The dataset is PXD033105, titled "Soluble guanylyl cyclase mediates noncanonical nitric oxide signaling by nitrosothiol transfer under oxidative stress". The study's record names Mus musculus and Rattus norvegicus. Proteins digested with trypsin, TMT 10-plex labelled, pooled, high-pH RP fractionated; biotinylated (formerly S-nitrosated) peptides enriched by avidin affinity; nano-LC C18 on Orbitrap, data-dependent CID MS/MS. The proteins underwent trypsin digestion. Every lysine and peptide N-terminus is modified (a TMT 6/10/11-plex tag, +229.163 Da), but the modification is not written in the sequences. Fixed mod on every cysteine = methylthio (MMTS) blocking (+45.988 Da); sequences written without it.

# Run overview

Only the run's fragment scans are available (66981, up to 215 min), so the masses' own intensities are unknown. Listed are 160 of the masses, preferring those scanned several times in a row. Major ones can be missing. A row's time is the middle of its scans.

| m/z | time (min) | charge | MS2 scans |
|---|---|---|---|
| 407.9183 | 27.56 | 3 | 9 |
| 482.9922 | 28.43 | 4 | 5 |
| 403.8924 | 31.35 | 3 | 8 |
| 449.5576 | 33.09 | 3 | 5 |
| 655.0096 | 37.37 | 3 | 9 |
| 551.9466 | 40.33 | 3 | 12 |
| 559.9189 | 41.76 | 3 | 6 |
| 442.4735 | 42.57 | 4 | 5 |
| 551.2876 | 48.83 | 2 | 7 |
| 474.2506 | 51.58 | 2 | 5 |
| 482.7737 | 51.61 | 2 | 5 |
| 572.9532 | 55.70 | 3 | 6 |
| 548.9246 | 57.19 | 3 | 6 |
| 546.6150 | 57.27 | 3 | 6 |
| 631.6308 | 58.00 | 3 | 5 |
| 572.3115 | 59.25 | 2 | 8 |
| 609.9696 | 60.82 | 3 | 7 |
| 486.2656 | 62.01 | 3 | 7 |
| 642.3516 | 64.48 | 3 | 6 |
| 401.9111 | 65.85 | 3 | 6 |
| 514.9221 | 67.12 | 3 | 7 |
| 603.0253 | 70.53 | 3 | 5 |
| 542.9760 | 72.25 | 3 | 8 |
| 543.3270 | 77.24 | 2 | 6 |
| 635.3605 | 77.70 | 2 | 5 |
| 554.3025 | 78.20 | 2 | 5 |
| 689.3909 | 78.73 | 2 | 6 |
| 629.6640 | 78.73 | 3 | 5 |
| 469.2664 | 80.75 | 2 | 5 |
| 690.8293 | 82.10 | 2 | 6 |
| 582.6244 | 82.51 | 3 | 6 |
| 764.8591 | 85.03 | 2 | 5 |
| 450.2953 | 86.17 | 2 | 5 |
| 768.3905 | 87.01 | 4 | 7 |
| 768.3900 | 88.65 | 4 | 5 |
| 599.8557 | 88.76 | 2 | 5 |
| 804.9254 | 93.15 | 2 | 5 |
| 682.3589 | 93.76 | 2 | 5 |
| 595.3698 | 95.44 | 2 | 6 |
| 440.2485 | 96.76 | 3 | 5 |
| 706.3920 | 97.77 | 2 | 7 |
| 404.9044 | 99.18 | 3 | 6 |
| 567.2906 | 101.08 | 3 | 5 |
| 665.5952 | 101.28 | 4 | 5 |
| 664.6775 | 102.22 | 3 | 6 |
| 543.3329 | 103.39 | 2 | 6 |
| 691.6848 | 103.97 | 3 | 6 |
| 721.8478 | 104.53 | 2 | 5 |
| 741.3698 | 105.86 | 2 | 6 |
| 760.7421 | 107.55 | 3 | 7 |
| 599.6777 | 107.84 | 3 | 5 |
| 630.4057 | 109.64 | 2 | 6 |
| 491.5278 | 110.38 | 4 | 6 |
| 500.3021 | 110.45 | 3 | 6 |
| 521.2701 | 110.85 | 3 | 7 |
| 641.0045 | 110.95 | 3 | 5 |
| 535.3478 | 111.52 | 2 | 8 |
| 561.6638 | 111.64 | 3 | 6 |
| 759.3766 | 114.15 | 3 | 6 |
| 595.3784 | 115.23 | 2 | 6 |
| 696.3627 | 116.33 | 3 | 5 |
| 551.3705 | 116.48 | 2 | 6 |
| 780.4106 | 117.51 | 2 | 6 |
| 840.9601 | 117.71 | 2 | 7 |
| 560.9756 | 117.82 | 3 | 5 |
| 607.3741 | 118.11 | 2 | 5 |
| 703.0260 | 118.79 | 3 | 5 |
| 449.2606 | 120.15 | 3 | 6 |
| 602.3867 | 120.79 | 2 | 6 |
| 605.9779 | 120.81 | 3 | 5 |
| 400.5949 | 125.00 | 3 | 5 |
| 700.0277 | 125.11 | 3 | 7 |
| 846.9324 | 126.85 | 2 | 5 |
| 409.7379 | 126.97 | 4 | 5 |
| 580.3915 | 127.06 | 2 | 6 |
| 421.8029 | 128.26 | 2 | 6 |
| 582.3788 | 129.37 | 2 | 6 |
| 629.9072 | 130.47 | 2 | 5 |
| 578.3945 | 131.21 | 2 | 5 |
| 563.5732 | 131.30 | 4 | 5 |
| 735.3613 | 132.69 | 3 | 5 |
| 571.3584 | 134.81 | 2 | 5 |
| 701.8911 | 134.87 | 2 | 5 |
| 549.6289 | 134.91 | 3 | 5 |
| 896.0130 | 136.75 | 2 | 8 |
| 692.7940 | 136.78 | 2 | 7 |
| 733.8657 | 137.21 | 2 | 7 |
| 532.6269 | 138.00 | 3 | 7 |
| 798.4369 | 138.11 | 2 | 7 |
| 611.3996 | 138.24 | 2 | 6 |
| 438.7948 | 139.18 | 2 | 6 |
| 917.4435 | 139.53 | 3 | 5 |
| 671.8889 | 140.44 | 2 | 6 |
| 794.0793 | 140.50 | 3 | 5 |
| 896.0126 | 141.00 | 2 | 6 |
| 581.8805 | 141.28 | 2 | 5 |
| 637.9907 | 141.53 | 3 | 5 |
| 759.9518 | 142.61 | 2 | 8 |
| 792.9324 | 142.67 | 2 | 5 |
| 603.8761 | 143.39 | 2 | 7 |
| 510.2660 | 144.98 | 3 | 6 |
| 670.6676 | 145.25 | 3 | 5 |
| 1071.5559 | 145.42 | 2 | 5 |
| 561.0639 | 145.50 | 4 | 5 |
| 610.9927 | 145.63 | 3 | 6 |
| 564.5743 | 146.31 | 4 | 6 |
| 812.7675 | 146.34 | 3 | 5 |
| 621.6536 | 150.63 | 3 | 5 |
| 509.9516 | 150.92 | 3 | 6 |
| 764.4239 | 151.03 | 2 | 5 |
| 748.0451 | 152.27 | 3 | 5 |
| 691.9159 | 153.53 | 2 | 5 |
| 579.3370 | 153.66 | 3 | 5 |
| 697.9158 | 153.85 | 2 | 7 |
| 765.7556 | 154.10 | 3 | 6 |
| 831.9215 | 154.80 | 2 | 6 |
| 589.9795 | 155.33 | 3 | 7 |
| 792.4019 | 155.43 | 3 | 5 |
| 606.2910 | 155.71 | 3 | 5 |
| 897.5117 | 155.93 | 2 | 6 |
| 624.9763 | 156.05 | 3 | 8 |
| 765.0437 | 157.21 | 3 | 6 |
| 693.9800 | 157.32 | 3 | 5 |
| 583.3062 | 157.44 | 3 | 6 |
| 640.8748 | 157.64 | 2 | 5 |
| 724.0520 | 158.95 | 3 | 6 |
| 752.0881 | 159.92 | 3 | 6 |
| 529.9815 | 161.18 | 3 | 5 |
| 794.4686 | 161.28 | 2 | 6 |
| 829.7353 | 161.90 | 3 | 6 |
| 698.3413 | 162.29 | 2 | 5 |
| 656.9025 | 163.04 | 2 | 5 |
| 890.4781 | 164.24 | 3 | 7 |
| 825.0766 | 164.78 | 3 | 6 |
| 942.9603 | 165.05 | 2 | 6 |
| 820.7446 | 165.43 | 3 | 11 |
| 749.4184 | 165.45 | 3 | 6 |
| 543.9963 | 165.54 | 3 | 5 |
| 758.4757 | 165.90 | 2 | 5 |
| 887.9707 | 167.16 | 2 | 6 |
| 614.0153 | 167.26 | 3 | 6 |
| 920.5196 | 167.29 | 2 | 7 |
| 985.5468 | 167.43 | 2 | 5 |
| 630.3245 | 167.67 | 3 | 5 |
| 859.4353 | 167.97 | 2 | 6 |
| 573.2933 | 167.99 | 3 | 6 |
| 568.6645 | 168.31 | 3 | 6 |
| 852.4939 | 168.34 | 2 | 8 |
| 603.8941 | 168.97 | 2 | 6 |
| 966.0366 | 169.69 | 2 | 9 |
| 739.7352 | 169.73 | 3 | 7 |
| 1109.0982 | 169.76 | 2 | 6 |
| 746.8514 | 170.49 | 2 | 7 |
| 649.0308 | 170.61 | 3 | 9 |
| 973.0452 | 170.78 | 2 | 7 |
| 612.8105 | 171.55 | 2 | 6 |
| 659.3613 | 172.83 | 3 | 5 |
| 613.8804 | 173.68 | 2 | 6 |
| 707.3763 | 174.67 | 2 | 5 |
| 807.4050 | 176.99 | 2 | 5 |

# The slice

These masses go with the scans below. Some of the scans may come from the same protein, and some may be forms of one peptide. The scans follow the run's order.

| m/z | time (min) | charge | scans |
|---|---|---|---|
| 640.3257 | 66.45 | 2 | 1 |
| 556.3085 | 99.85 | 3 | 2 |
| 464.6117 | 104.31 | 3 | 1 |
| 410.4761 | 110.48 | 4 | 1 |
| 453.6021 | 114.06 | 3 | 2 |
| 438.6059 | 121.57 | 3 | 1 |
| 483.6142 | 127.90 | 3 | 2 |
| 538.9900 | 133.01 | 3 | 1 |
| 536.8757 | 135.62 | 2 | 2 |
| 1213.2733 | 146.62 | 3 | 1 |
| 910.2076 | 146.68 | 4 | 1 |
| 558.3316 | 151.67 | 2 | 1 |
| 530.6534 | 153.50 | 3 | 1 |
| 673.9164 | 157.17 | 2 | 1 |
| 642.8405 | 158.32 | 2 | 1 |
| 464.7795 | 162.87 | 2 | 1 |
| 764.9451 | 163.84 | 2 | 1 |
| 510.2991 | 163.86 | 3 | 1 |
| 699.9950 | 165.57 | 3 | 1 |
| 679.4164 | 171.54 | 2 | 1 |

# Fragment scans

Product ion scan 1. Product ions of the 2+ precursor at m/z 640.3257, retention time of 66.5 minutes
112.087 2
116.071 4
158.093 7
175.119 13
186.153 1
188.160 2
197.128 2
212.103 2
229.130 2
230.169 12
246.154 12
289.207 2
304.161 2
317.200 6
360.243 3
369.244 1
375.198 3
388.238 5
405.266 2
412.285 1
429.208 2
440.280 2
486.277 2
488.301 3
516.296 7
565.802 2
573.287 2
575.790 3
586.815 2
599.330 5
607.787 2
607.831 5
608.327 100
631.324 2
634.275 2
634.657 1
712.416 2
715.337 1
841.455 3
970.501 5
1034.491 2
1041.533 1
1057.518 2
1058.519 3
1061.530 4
Proposed sequence: SAQM[+15.9949]LEEAR
Confidence in the match: 0.99
Alternatives: none in contention
Assignments: 175.12 = y1; 246.15 = y2; 375.20 = y3; 317.20 = b1; 388.24 = b2; 516.30 = b3; 1034.49 = b7; 158.09 = y1-NH3; 229.13 = y2-NH3; 599.33 = b4-CH4SO; 712.42 = b5-CH4SO; 841.46 = b6-CH4SO; 970.50 = b7-CH4SO; 1041.53 = b8-CH4SO; 289.21 = a1; 360.24 = a2; 488.30 = a3; 608.33 = precursor-CH4SO++; 631.32 = precursor-H2O++; 112.09 = Imm-R-NH3; 230.17 = whole tag

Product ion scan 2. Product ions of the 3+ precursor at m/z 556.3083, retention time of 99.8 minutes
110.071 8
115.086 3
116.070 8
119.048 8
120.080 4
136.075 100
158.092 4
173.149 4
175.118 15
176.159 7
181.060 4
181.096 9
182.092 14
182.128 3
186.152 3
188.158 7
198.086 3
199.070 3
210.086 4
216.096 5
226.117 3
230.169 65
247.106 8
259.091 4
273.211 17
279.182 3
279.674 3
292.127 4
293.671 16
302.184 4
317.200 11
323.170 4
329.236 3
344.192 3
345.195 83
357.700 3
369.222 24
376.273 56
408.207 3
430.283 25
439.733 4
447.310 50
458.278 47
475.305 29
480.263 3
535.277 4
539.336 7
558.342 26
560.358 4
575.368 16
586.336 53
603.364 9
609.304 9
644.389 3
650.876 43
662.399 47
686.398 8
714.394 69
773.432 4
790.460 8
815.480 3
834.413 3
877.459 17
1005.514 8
Proposed sequence: DLQQYQSQAK
Confidence in the match: 0.99
Alternatives: none in contention
Assignments: 376.27 = y1; 447.31 = y2; 575.37 = y3; 662.40 = y4; 790.46 = y5; 345.20 = b1; 458.28 = b2; 586.34 = b3; 714.39 = b4; 877.46 = b5; 1005.51 = b6; 279.67 = y3-NH3++; 644.39 = y4-H2O; 773.43 = y5-NH3; 317.20 = a1; 430.28 = a2; 558.34 = a3; 686.40 = a4; 198.09 = int QS-H2O; 216.10 = int QS; 292.13 = int QY; 136.08 = Imm-Y; 230.17 = whole tag

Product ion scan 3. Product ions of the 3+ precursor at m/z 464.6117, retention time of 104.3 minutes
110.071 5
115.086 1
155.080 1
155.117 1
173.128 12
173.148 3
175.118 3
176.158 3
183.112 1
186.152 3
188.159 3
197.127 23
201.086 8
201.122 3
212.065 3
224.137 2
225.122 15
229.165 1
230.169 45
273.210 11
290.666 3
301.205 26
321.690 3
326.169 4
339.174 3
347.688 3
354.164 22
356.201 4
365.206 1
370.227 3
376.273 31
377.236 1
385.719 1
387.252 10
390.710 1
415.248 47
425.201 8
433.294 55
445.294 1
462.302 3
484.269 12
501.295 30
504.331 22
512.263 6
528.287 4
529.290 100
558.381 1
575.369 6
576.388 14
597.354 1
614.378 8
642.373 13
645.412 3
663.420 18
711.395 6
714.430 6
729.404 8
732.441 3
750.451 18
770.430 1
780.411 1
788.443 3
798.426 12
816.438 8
Proposed sequence: ANNLSSLSK
Confidence in the match: 0.99
Alternatives: none in contention
Assignments: 376.27 = y1; 576.39 = y3; 663.42 = y4; 750.45 = y5; 301.21 = b1; 415.25 = b2; 529.29 = b3; 642.37 = b4; 729.40 = b5; 816.44 = b6; 445.29 = y2-H2O; 558.38 = y3-H2O; 645.41 = y4-H2O; 732.44 = y5-H2O; 512.26 = b3-NH3; 711.40 = b5-H2O; 798.43 = b6-H2O; 273.21 = a1; 387.25 = a2; 501.30 = a3; 614.38 = a4; 788.44 = a6; 173.13 = int LS-CO; 183.11 = int LS-H2O; 201.12 = int LS; 230.17 = whole tag

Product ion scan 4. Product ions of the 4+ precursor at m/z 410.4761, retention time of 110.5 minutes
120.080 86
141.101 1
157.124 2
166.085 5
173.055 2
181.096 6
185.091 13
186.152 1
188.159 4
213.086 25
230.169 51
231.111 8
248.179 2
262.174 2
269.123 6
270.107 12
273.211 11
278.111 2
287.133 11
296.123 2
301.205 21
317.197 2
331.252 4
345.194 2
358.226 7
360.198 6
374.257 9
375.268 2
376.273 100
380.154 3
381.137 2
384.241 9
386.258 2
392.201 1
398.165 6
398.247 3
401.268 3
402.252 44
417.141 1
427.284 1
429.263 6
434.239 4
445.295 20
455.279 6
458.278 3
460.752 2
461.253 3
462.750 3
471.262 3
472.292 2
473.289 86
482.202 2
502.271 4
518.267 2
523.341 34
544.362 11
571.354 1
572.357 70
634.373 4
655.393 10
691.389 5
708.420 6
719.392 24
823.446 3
Proposed sequence: ATAVM[+15.9949]PDGQFK
Confidence in the match: 0.99
Alternatives: none in contention
Assignments: 376.27 = y1; 523.34 = y2; 262.17 = y2++; 708.42 = y4; 823.45 = y5; 460.75 = y6++; 301.21 = b1; 402.25 = b2; 473.29 = b3; 572.36 = b4; 719.39 = b5; 634.37 = y3-NH3; 691.39 = y4-NH3; 384.24 = b2-H2O; 455.28 = b3-H2O; 655.39 = b5-CH4SO; 273.21 = a1; 374.26 = a2; 445.30 = a3; 544.36 = a4; 173.06 = int DG; 185.09 = int PD-CO; 213.09 = int PD; 270.11 = int PDG; 398.17 = int PDGQ; 417.14 = int M[+15.9949]PDG; 120.08 = Imm-F; 230.17 = whole tag

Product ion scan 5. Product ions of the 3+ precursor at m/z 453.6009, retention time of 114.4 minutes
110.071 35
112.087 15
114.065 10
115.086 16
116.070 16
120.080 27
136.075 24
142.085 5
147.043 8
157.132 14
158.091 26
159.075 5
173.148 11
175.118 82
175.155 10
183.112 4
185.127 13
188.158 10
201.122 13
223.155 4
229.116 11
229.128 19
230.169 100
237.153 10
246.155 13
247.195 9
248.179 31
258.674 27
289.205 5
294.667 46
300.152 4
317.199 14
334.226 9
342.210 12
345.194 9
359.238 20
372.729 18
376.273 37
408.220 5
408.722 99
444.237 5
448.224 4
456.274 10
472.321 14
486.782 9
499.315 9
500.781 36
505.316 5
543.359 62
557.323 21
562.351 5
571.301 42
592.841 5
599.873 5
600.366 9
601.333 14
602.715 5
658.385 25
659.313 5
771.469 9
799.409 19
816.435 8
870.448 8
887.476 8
Proposed sequence: SRDIDALLAR
Confidence in the match: 0.99
Alternatives: none in contention
Assignments: 175.12 = y1; 246.16 = y2; 359.24 = y3; 472.32 = y4; 543.36 = y5; 658.39 = y6; 771.47 = y7; 317.20 = b1; 237.15 = b2++; 294.67 = b3++; 816.44 = b5; 408.72 = b5++; 887.48 = b6; 444.24 = b6++; 500.78 = b7++; 557.32 = b8++; 592.84 = b9++; 158.09 = y1-NH3; 229.13 = y2-NH3; 342.21 = y3-NH3; 456.27 = b2-NH3; 571.30 = b3-NH3; 799.41 = b5-NH3; 870.45 = b6-NH3; 289.21 = a1; 157.13 = int AL-CO; 185.13 = int AL; 201.12 = int DI-CO; 229.12 = int DI; 300.15 = int IDA; 112.09 = Imm-R-NH3; 230.17 = whole tag

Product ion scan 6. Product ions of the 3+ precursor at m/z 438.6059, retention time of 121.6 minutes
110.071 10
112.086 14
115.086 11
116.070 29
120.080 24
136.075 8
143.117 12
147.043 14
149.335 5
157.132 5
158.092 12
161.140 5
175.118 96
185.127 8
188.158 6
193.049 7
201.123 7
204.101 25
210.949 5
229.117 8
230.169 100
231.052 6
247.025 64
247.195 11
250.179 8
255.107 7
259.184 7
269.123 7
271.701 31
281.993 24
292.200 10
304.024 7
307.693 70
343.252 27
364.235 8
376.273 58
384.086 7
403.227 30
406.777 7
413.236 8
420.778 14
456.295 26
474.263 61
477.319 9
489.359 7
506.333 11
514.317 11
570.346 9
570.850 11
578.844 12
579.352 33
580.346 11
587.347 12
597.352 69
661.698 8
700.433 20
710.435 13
Proposed sequence: IRDLIAVER
Confidence in the match: 0.99
Alternatives: none in contention
Assignments: 175.12 = y1; 403.23 = y3; 474.26 = y4; 587.35 = y5; 700.43 = y6; 343.25 = b1; 250.18 = b2++; 307.69 = b3++; 364.24 = b4++; 420.78 = b5++; 456.30 = b6++; 570.35 = b8++; 158.09 = y1-NH3; 597.35 = b3-NH3; 710.44 = b4-NH3; 157.13 = int IA-CO; 185.13 = int IA; 201.12 = int DL-CO; 229.12 = int DL; 413.24 = int DLIA; 112.09 = Imm-R-NH3; 230.17 = whole tag; 570.85 = b8++ isotope

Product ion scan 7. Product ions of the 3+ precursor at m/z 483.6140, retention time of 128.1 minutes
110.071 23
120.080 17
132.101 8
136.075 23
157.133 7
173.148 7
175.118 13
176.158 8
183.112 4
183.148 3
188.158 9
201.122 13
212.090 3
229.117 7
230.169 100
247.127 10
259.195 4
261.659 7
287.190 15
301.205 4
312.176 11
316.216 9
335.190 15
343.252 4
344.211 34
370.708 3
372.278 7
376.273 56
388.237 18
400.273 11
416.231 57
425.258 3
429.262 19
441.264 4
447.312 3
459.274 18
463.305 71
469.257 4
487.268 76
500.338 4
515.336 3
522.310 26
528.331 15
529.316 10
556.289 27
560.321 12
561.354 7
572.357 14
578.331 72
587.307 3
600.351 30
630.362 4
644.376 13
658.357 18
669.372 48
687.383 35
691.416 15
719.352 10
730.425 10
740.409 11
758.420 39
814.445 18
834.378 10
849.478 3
Proposed sequence: GEALSALDSK
Confidence in the match: 0.99
Alternatives: none in contention
Assignments: 376.27 = y1; 463.31 = y2; 578.33 = y3; 691.42 = y4; 849.48 = y6; 287.19 = b1; 416.23 = b2; 487.27 = b3; 600.35 = b4; 687.38 = b5; 758.42 = b6; 560.32 = y3-H2O; 469.26 = b3-H2O; 669.37 = b5-H2O; 740.41 = b6-H2O; 259.20 = a1; 388.24 = a2; 459.27 = a3; 572.36 = a4; 730.43 = a6; 183.11 = int LS-H2O; 201.12 = int LS; 229.12 = int LD; 230.17 = whole tag

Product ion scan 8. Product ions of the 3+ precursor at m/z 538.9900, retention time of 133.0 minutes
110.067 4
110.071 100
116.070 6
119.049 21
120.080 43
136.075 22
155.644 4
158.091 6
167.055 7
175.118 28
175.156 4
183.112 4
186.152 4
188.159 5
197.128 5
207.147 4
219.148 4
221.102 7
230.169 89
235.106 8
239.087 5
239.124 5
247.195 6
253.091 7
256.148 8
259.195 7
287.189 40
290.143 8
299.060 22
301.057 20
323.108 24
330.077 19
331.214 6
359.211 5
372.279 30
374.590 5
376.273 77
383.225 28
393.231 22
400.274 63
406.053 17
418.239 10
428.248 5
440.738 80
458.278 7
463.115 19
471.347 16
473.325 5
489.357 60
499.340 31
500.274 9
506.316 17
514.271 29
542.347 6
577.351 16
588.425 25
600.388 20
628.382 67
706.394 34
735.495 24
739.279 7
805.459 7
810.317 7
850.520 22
Proposed sequence: GIVEHDFVIK
Confidence in the match: 0.99
Alternatives: none in contention
Assignments: 376.27 = y1; 489.36 = y2; 588.43 = y3; 735.50 = y4; 850.52 = y5; 287.19 = b1; 400.27 = b2; 499.34 = b3; 628.38 = b4; 383.23 = b5++; 440.74 = b6++; 514.27 = b7++; 259.20 = a1; 372.28 = a2; 471.35 = a3; 600.39 = a4; 253.09 = int HD; 110.07 = Imm-H; 120.08 = Imm-F; 230.17 = whole tag

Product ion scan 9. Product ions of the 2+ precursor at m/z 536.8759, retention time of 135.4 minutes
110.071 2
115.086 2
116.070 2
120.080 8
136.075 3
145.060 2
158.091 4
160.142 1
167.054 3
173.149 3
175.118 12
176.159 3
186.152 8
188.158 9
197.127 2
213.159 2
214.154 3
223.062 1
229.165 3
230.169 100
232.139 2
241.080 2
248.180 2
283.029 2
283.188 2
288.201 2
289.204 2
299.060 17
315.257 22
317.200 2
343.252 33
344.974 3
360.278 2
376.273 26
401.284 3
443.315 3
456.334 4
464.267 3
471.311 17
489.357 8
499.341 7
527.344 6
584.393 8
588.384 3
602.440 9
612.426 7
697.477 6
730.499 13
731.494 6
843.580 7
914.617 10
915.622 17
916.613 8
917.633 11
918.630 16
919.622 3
Proposed sequence: unidentified

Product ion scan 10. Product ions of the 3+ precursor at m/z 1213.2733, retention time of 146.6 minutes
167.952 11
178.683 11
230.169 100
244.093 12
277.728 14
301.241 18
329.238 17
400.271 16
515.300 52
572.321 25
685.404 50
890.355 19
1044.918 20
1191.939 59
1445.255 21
Proposed sequence: VADGLPLAASM[+15.9949]QEDEQSGRDLQQYQSQAK
Confidence in the match: 0.60
Alternatives: none in contention
Assignments: 329.24 = b1; 400.27 = b2; 515.30 = b3; 572.32 = b4; 685.40 = b5; 301.24 = a1; 1191.94 = precursor-CH4SO+++; 244.09 = int ADG; 230.17 = whole tag

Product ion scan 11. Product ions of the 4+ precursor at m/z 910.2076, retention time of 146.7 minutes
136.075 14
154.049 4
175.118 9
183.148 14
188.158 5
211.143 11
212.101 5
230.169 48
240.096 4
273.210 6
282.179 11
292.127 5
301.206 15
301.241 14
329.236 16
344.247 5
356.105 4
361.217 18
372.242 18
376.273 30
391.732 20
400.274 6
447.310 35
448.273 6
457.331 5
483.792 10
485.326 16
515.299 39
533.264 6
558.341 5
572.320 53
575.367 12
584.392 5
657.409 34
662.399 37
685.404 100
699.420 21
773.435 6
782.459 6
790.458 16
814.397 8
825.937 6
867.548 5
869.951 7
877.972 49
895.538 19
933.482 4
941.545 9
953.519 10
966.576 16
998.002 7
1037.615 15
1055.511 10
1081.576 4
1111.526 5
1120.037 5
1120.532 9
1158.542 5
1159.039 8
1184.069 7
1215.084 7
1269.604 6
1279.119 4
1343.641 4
Compared with scan 2, this peptide measures about 1970.90 Da heavier. Shared peaks include scan 2's y1, y2, y3, y4 and y5.
Proposed sequence: VADGLPLAASM[+15.9949]QEDEQSGRDLQQYQSQAK
Confidence in the match: 0.99
Alternatives: none in contention
Assignments: 376.27 = y1; 447.31 = y2; 575.37 = y3; 662.40 = y4; 790.46 = y5; 953.52 = y6; 1081.58 = y7; 825.94 = y12++; 933.48 = y14++; 998.00 = y15++; 1055.51 = y16++; 1120.04 = y17++; 1184.07 = y18++; 329.24 = b1; 400.27 = b2; 515.30 = b3; 572.32 = b4; 685.40 = b5; 782.46 = b6; 895.54 = b7; 966.58 = b8; 1037.62 = b9; 1158.54 = b20++; 1215.08 = b21++; 1279.12 = b22++; 558.34 = y3-NH3; 773.44 = y5-NH3; 1111.53 = y17-NH3++; 301.24 = a1; 657.41 = a5; 867.55 = a7; 183.15 = int LP-CO; 211.14 = int LP; 282.18 = int PLA; 292.13 = int QY; 533.26 = int LQQY; 136.08 = Imm-Y; 230.17 = whole tag; 1120.53 = y17++ isotope; 1159.04 = b20++ isotope

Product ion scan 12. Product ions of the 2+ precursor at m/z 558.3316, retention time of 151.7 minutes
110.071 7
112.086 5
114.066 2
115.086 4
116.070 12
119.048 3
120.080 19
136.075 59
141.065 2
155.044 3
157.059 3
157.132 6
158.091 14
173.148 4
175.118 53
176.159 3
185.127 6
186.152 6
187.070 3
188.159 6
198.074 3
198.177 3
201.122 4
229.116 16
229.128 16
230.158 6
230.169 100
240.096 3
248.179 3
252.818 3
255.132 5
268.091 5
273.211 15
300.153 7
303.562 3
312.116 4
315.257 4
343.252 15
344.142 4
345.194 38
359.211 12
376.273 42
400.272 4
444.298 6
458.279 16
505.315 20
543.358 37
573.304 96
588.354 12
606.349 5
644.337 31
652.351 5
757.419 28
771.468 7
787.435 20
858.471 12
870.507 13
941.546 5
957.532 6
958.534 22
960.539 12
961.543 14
Against scan 5, the neutral mass is about 243.13 Da lighter. The peaks in common include scan 5's y1, y5 and y7. Shifted by that mass: scan 5's b5 to 573.30 (b3 here), b6 to 644.34 (b4 here).
Proposed sequence: DIDALLAR
Confidence in the match: 0.99
Alternatives: none in contention
Assignments: 175.12 = y1; 543.36 = y5; 771.47 = y7; 345.19 = b1; 458.28 = b2; 573.30 = b3; 644.34 = b4; 757.42 = b5; 870.51 = b6; 941.55 = b7; 158.09 = y1-NH3; 229.13 = y2-NH3; 300.15 = int IDA; 112.09 = Imm-R-NH3; 230.17 = whole tag

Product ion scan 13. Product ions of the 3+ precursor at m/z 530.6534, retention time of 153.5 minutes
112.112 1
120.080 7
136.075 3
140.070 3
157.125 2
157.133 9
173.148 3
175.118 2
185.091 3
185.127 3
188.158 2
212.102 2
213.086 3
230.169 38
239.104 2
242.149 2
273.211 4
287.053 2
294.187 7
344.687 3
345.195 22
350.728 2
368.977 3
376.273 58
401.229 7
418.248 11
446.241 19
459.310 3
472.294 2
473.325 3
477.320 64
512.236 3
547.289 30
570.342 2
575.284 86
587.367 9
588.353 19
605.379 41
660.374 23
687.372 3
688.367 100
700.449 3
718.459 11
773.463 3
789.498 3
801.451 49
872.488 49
Proposed sequence: DTELLALQTK
Confidence in the match: 0.99
Alternatives: none in contention
Assignments: 376.27 = y1; 477.32 = y2; 605.38 = y3; 718.46 = y4; 789.50 = y5; 345.20 = b1; 446.24 = b2; 575.28 = b3; 688.37 = b4; 801.45 = b5; 872.49 = b6; 459.31 = y2-H2O; 587.37 = y3-H2O; 588.35 = y3-NH3; 294.19 = y3-H2O++; 700.45 = y4-H2O; 350.73 = y4-H2O++; 418.25 = a2; 547.29 = a3; 660.37 = a4; 157.13 = int LA-CO; 185.13 = int LA; 242.15 = int LQ; 230.17 = whole tag

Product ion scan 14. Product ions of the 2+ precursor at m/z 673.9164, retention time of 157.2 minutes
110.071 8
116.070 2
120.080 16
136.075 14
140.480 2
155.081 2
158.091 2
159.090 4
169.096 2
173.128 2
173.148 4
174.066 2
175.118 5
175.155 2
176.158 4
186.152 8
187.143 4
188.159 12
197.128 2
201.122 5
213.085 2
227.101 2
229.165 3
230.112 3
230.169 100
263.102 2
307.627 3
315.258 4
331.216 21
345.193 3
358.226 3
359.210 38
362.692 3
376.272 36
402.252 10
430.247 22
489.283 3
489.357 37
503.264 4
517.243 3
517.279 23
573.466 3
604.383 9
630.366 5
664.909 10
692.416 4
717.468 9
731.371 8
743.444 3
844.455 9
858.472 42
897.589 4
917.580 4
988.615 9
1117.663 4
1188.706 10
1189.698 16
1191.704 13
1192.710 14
Proposed sequence: EASLLDIK
Confidence in the match: 0.50
Alternatives: EASLLDLK (0.50)
Assignments for the first candidate: 376.27 = y1; 489.36 = y2; 604.38 = y3; 717.47 = y4; 917.58 = y6; 988.62 = y7; 359.21 = b1; 430.25 = b2; 517.28 = b3; 630.37 = b4; 743.44 = b5; 858.47 = b6; 331.22 = a1; 402.25 = a2; 489.28 = a3; 664.91 = precursor-H2O++; 173.13 = int SL-CO; 201.12 = int SL; 230.17 = whole tag

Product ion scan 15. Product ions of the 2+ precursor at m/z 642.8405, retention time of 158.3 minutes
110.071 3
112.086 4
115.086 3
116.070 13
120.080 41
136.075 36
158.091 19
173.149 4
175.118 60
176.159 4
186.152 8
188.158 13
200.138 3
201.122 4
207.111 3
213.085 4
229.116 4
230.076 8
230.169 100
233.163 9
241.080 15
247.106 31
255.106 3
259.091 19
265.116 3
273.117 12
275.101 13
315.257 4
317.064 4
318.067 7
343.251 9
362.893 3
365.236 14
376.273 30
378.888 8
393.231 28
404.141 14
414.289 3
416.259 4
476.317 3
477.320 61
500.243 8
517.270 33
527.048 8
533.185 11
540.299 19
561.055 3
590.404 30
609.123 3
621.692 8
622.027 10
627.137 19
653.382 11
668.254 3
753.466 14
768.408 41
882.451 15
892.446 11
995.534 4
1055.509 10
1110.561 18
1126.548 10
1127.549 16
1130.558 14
Proposed sequence: YFLDNLDR
Confidence in the match: 0.99
Alternatives: none in contention
Assignments: 175.12 = y1; 517.27 = y4; 892.45 = y7; 393.23 = b1; 540.30 = b2; 653.38 = b3; 768.41 = b4; 882.45 = b5; 995.53 = b6; 1110.56 = b7; 158.09 = y1-NH3; 273.12 = y2-NH3; 500.24 = y4-NH3; 365.24 = a1; 112.09 = Imm-R-NH3; 120.08 = Imm-F; 136.08 = Imm-Y; 230.17 = whole tag

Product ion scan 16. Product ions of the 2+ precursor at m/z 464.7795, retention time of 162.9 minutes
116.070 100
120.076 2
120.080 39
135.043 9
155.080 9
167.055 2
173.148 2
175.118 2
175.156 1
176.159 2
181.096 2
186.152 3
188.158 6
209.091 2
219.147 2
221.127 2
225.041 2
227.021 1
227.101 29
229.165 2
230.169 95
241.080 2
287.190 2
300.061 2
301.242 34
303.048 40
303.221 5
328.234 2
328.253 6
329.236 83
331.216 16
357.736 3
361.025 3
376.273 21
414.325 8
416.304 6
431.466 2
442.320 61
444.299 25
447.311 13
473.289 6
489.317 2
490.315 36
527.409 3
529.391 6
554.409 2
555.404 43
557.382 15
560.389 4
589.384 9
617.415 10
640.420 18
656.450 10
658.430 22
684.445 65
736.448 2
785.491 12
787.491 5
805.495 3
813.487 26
Proposed sequence: none found

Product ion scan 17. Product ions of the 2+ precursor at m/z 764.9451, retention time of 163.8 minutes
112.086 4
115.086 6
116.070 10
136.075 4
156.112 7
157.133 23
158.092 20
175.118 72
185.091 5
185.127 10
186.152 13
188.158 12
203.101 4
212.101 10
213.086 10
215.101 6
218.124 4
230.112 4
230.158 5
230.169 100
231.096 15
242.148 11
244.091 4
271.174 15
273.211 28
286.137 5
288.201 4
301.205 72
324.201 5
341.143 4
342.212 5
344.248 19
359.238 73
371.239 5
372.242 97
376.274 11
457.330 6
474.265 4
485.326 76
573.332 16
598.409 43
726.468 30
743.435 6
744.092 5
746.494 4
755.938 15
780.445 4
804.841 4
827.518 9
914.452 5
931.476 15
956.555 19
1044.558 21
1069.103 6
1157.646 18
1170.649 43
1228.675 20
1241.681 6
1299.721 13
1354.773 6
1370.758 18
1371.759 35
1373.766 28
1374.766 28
Proposed sequence: AAILQTEVDALR
Confidence in the match: 0.99
Alternatives: none in contention
Assignments: 175.12 = y1; 288.20 = y2; 359.24 = y3; 474.27 = y4; 573.33 = y5; 931.48 = y8; 1044.56 = y9; 1157.65 = y10; 1228.68 = y11; 301.21 = b1; 372.24 = b2; 485.33 = b3; 598.41 = b4; 726.47 = b5; 827.52 = b6; 956.56 = b7; 1170.65 = b9; 1241.68 = b10; 1354.77 = b11; 158.09 = y1-NH3; 271.17 = y2-NH3; 342.21 = y3-NH3; 914.45 = y8-NH3; 273.21 = a1; 344.25 = a2; 457.33 = a3; 755.94 = precursor-H2O++; 157.13 = int AI-CO; 185.13 = int AI; 203.10 = int TE-CO; 212.10 = int QT-H2O; 213.09 = int TE-H2O; 215.10 = int VD; 230.11 = int QT; 231.10 = int TE; 242.15 = int LQ; 286.14 = int VDA; 112.09 = Imm-R-NH3; 230.17 = whole tag

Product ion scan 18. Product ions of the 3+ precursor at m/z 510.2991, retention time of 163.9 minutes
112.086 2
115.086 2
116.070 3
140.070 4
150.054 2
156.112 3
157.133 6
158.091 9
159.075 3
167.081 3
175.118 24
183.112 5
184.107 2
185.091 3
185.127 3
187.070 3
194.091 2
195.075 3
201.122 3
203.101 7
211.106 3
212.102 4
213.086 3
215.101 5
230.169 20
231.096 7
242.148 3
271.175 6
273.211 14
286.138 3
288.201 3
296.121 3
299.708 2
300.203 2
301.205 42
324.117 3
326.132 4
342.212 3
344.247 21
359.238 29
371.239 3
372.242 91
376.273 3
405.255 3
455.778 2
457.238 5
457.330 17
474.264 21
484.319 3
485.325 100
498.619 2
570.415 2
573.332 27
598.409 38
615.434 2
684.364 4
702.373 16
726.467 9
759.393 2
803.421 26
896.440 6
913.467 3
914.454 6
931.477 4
The same neutral mass as scan 17, in a different charge state and at about the same time. Shared peaks include that scan's b4, b5, y1, y2, y3, y4, y5 and y8.
Proposed sequence: AAILQTEVDALR
Confidence in the match: 0.99
Alternatives: none in contention
Assignments: 175.12 = y1; 288.20 = y2; 359.24 = y3; 474.26 = y4; 573.33 = y5; 702.37 = y6; 803.42 = y7; 931.48 = y8; 301.21 = b1; 372.24 = b2; 485.33 = b3; 598.41 = b4; 726.47 = b5; 158.09 = y1-NH3; 271.18 = y2-NH3; 342.21 = y3-NH3; 457.24 = y4-NH3; 684.36 = y6-H2O; 913.47 = y8-H2O; 914.45 = y8-NH3; 273.21 = a1; 344.25 = a2; 457.33 = a3; 570.42 = a4; 157.13 = int AI-CO; 159.08 = int DA-CO; 185.13 = int AI; 187.07 = int DA; 203.10 = int TE-CO; 213.09 = int TE-H2O; 215.10 = int VD; 231.10 = int TE; 242.15 = int LQ; 286.14 = int VDA; 112.09 = Imm-R-NH3; 230.17 = whole tag

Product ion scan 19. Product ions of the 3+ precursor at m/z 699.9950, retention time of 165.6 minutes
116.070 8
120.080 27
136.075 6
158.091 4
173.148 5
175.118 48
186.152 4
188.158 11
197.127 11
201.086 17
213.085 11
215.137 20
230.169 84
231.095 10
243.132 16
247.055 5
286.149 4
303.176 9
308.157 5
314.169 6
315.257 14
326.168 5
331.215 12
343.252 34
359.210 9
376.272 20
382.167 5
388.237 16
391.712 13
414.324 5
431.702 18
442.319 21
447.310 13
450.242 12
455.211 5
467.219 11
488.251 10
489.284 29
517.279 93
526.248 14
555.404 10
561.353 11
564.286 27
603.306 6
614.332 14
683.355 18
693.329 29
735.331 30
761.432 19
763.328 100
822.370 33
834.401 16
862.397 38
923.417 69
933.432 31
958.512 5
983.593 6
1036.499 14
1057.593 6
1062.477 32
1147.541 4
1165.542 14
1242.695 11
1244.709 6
Proposed sequence: TGEPCVAELTEENFQR
Confidence in the match: 0.99
Alternatives: none in contention
Assignments: 175.12 = y1; 303.18 = y2; 450.24 = y3; 564.29 = y4; 693.33 = y5; 822.37 = y6; 923.42 = y7; 1036.50 = y8; 1165.54 = y9; 331.22 = b1; 388.24 = b2; 517.28 = b3; 614.33 = b4; 763.33 = b5; 862.40 = b6; 933.43 = b7; 1062.48 = b8; 158.09 = y1-NH3; 286.15 = y2-NH3; 1147.54 = y9-H2O; 489.28 = a3; 735.33 = a5; 834.40 = a6; 197.13 = int LT-H2O; 201.09 = int AE; 213.09 = int TE-H2O; 215.14 = int LT; 231.10 = int TE; 243.13 = int EL; 247.06 = int PC; 314.17 = int AEL; 120.08 = Imm-F; 230.17 = whole tag
Probably co-isolated: LVILEGELER/2 at m/z 700.42, with 442.32 = b2; 555.40 = b3; 603.31 = y5; 958.51 = y8; 983.59 = b7

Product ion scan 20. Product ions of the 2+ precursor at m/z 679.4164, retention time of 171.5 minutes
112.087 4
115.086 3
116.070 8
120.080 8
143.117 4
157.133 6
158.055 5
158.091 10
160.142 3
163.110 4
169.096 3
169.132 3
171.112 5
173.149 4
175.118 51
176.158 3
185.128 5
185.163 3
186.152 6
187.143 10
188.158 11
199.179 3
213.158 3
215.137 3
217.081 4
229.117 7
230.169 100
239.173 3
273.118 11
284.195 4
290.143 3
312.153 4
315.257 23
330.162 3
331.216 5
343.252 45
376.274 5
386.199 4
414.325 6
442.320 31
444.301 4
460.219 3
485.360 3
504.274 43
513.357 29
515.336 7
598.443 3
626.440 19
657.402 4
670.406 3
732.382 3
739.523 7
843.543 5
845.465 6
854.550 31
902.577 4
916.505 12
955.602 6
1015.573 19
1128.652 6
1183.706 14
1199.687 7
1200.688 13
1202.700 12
Proposed sequence: LVALLDTLDR
Confidence in the match: 0.99
Alternatives: none in contention
Assignments: 175.12 = y1; 290.14 = y2; 504.27 = y4; 732.38 = y6; 845.47 = y7; 916.51 = y8; 1015.57 = y9; 343.25 = b1; 442.32 = b2; 513.36 = b3; 626.44 = b4; 739.52 = b5; 854.55 = b6; 955.60 = b7; 1183.71 = b9; 158.09 = y1-NH3; 273.12 = y2-NH3; 386.20 = y3-NH3; 315.26 = a1; 414.33 = a2; 485.36 = a3; 598.44 = a4; 670.41 = precursor-H2O++; 143.12 = int VA-CO; 157.13 = int AL-CO; 171.11 = int VA; 185.13 = int AL; 187.14 = int TL-CO; 215.14 = int TL; 217.08 = int DT; 229.12 = int LD; 284.20 = int VAL; 312.15 = int LDT-H2O; 330.16 = int LDT; 112.09 = Imm-R-NH3; 230.17 = whole tag

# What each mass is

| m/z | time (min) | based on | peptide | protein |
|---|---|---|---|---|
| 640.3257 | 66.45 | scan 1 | SAQM[+15.9949]LEEAR | Erc1 |
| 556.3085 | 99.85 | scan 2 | DLQQYQSQAK | Sec22b |
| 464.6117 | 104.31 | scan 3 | ANNLSSLSK | Sec22b |
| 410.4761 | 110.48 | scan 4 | ATAVM[+15.9949]PDGQFK | Prdx1 |
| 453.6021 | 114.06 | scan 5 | SRDIDALLAR | Gna12 |
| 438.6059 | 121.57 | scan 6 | IRDLIAVER | Ngly1 |
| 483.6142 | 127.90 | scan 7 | GEALSALDSK | Sec22b |
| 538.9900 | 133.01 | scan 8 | GIVEHDFVIK | Gna12 |
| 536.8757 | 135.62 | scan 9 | unknown | - |
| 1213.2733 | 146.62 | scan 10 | VADGLPLAASM[+15.9949]QEDEQSGRDLQQYQSQAK (uncertain) | Sec22b, if the peptide is right |
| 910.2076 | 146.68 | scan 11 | VADGLPLAASM[+15.9949]QEDEQSGRDLQQYQSQAK | Sec22b |
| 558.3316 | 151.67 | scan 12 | DIDALLAR | Gna12 |
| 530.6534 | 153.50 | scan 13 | DTELLALQTK | Erc1 |
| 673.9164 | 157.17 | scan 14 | EASLLDIK (I or L uncertain) | Erc1 |
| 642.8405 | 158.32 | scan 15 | YFLDNLDR | Gna12 |
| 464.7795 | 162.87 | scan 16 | unknown | - |
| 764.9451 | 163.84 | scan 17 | AAILQTEVDALR | Erc1 (or a close relative) |
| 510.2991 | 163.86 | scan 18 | AAILQTEVDALR | Erc1 (or a close relative) |
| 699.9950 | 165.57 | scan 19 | TGEPCVAELTEENFQR | Erc1 |
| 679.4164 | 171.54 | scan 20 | LVALLDTLDR | Ptpa |

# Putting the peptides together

- Scans 1, 13, 14, 17, 18 and 19: 5 peptides of ELKS/Rab6-interacting/CAST family member 1 (Erc1, Q811U3, Rattus norvegicus). These scans cover residues 254-269, 451-460, 489-500, 644-651 and 783-791 of its 948 residues. 1 of the peptides could also come from a close relative.
- Scans 2, 3, 7 and 11: 4 peptides of Vesicle-trafficking protein SEC22b (Sec22b, Q4KM74, Rattus norvegicus). These scans cover residues 10-38 and 160-178 of its 215 residues. Scan 10 may belong here too.
- Scans 5, 8, 12 and 15: 4 peptides of Guanine nucleotide-binding protein subunit alpha-12 (Gna12, Q63210, Rattus norvegicus). These scans cover residues 38-47, 179-186 and 208-217 of its 379 residues.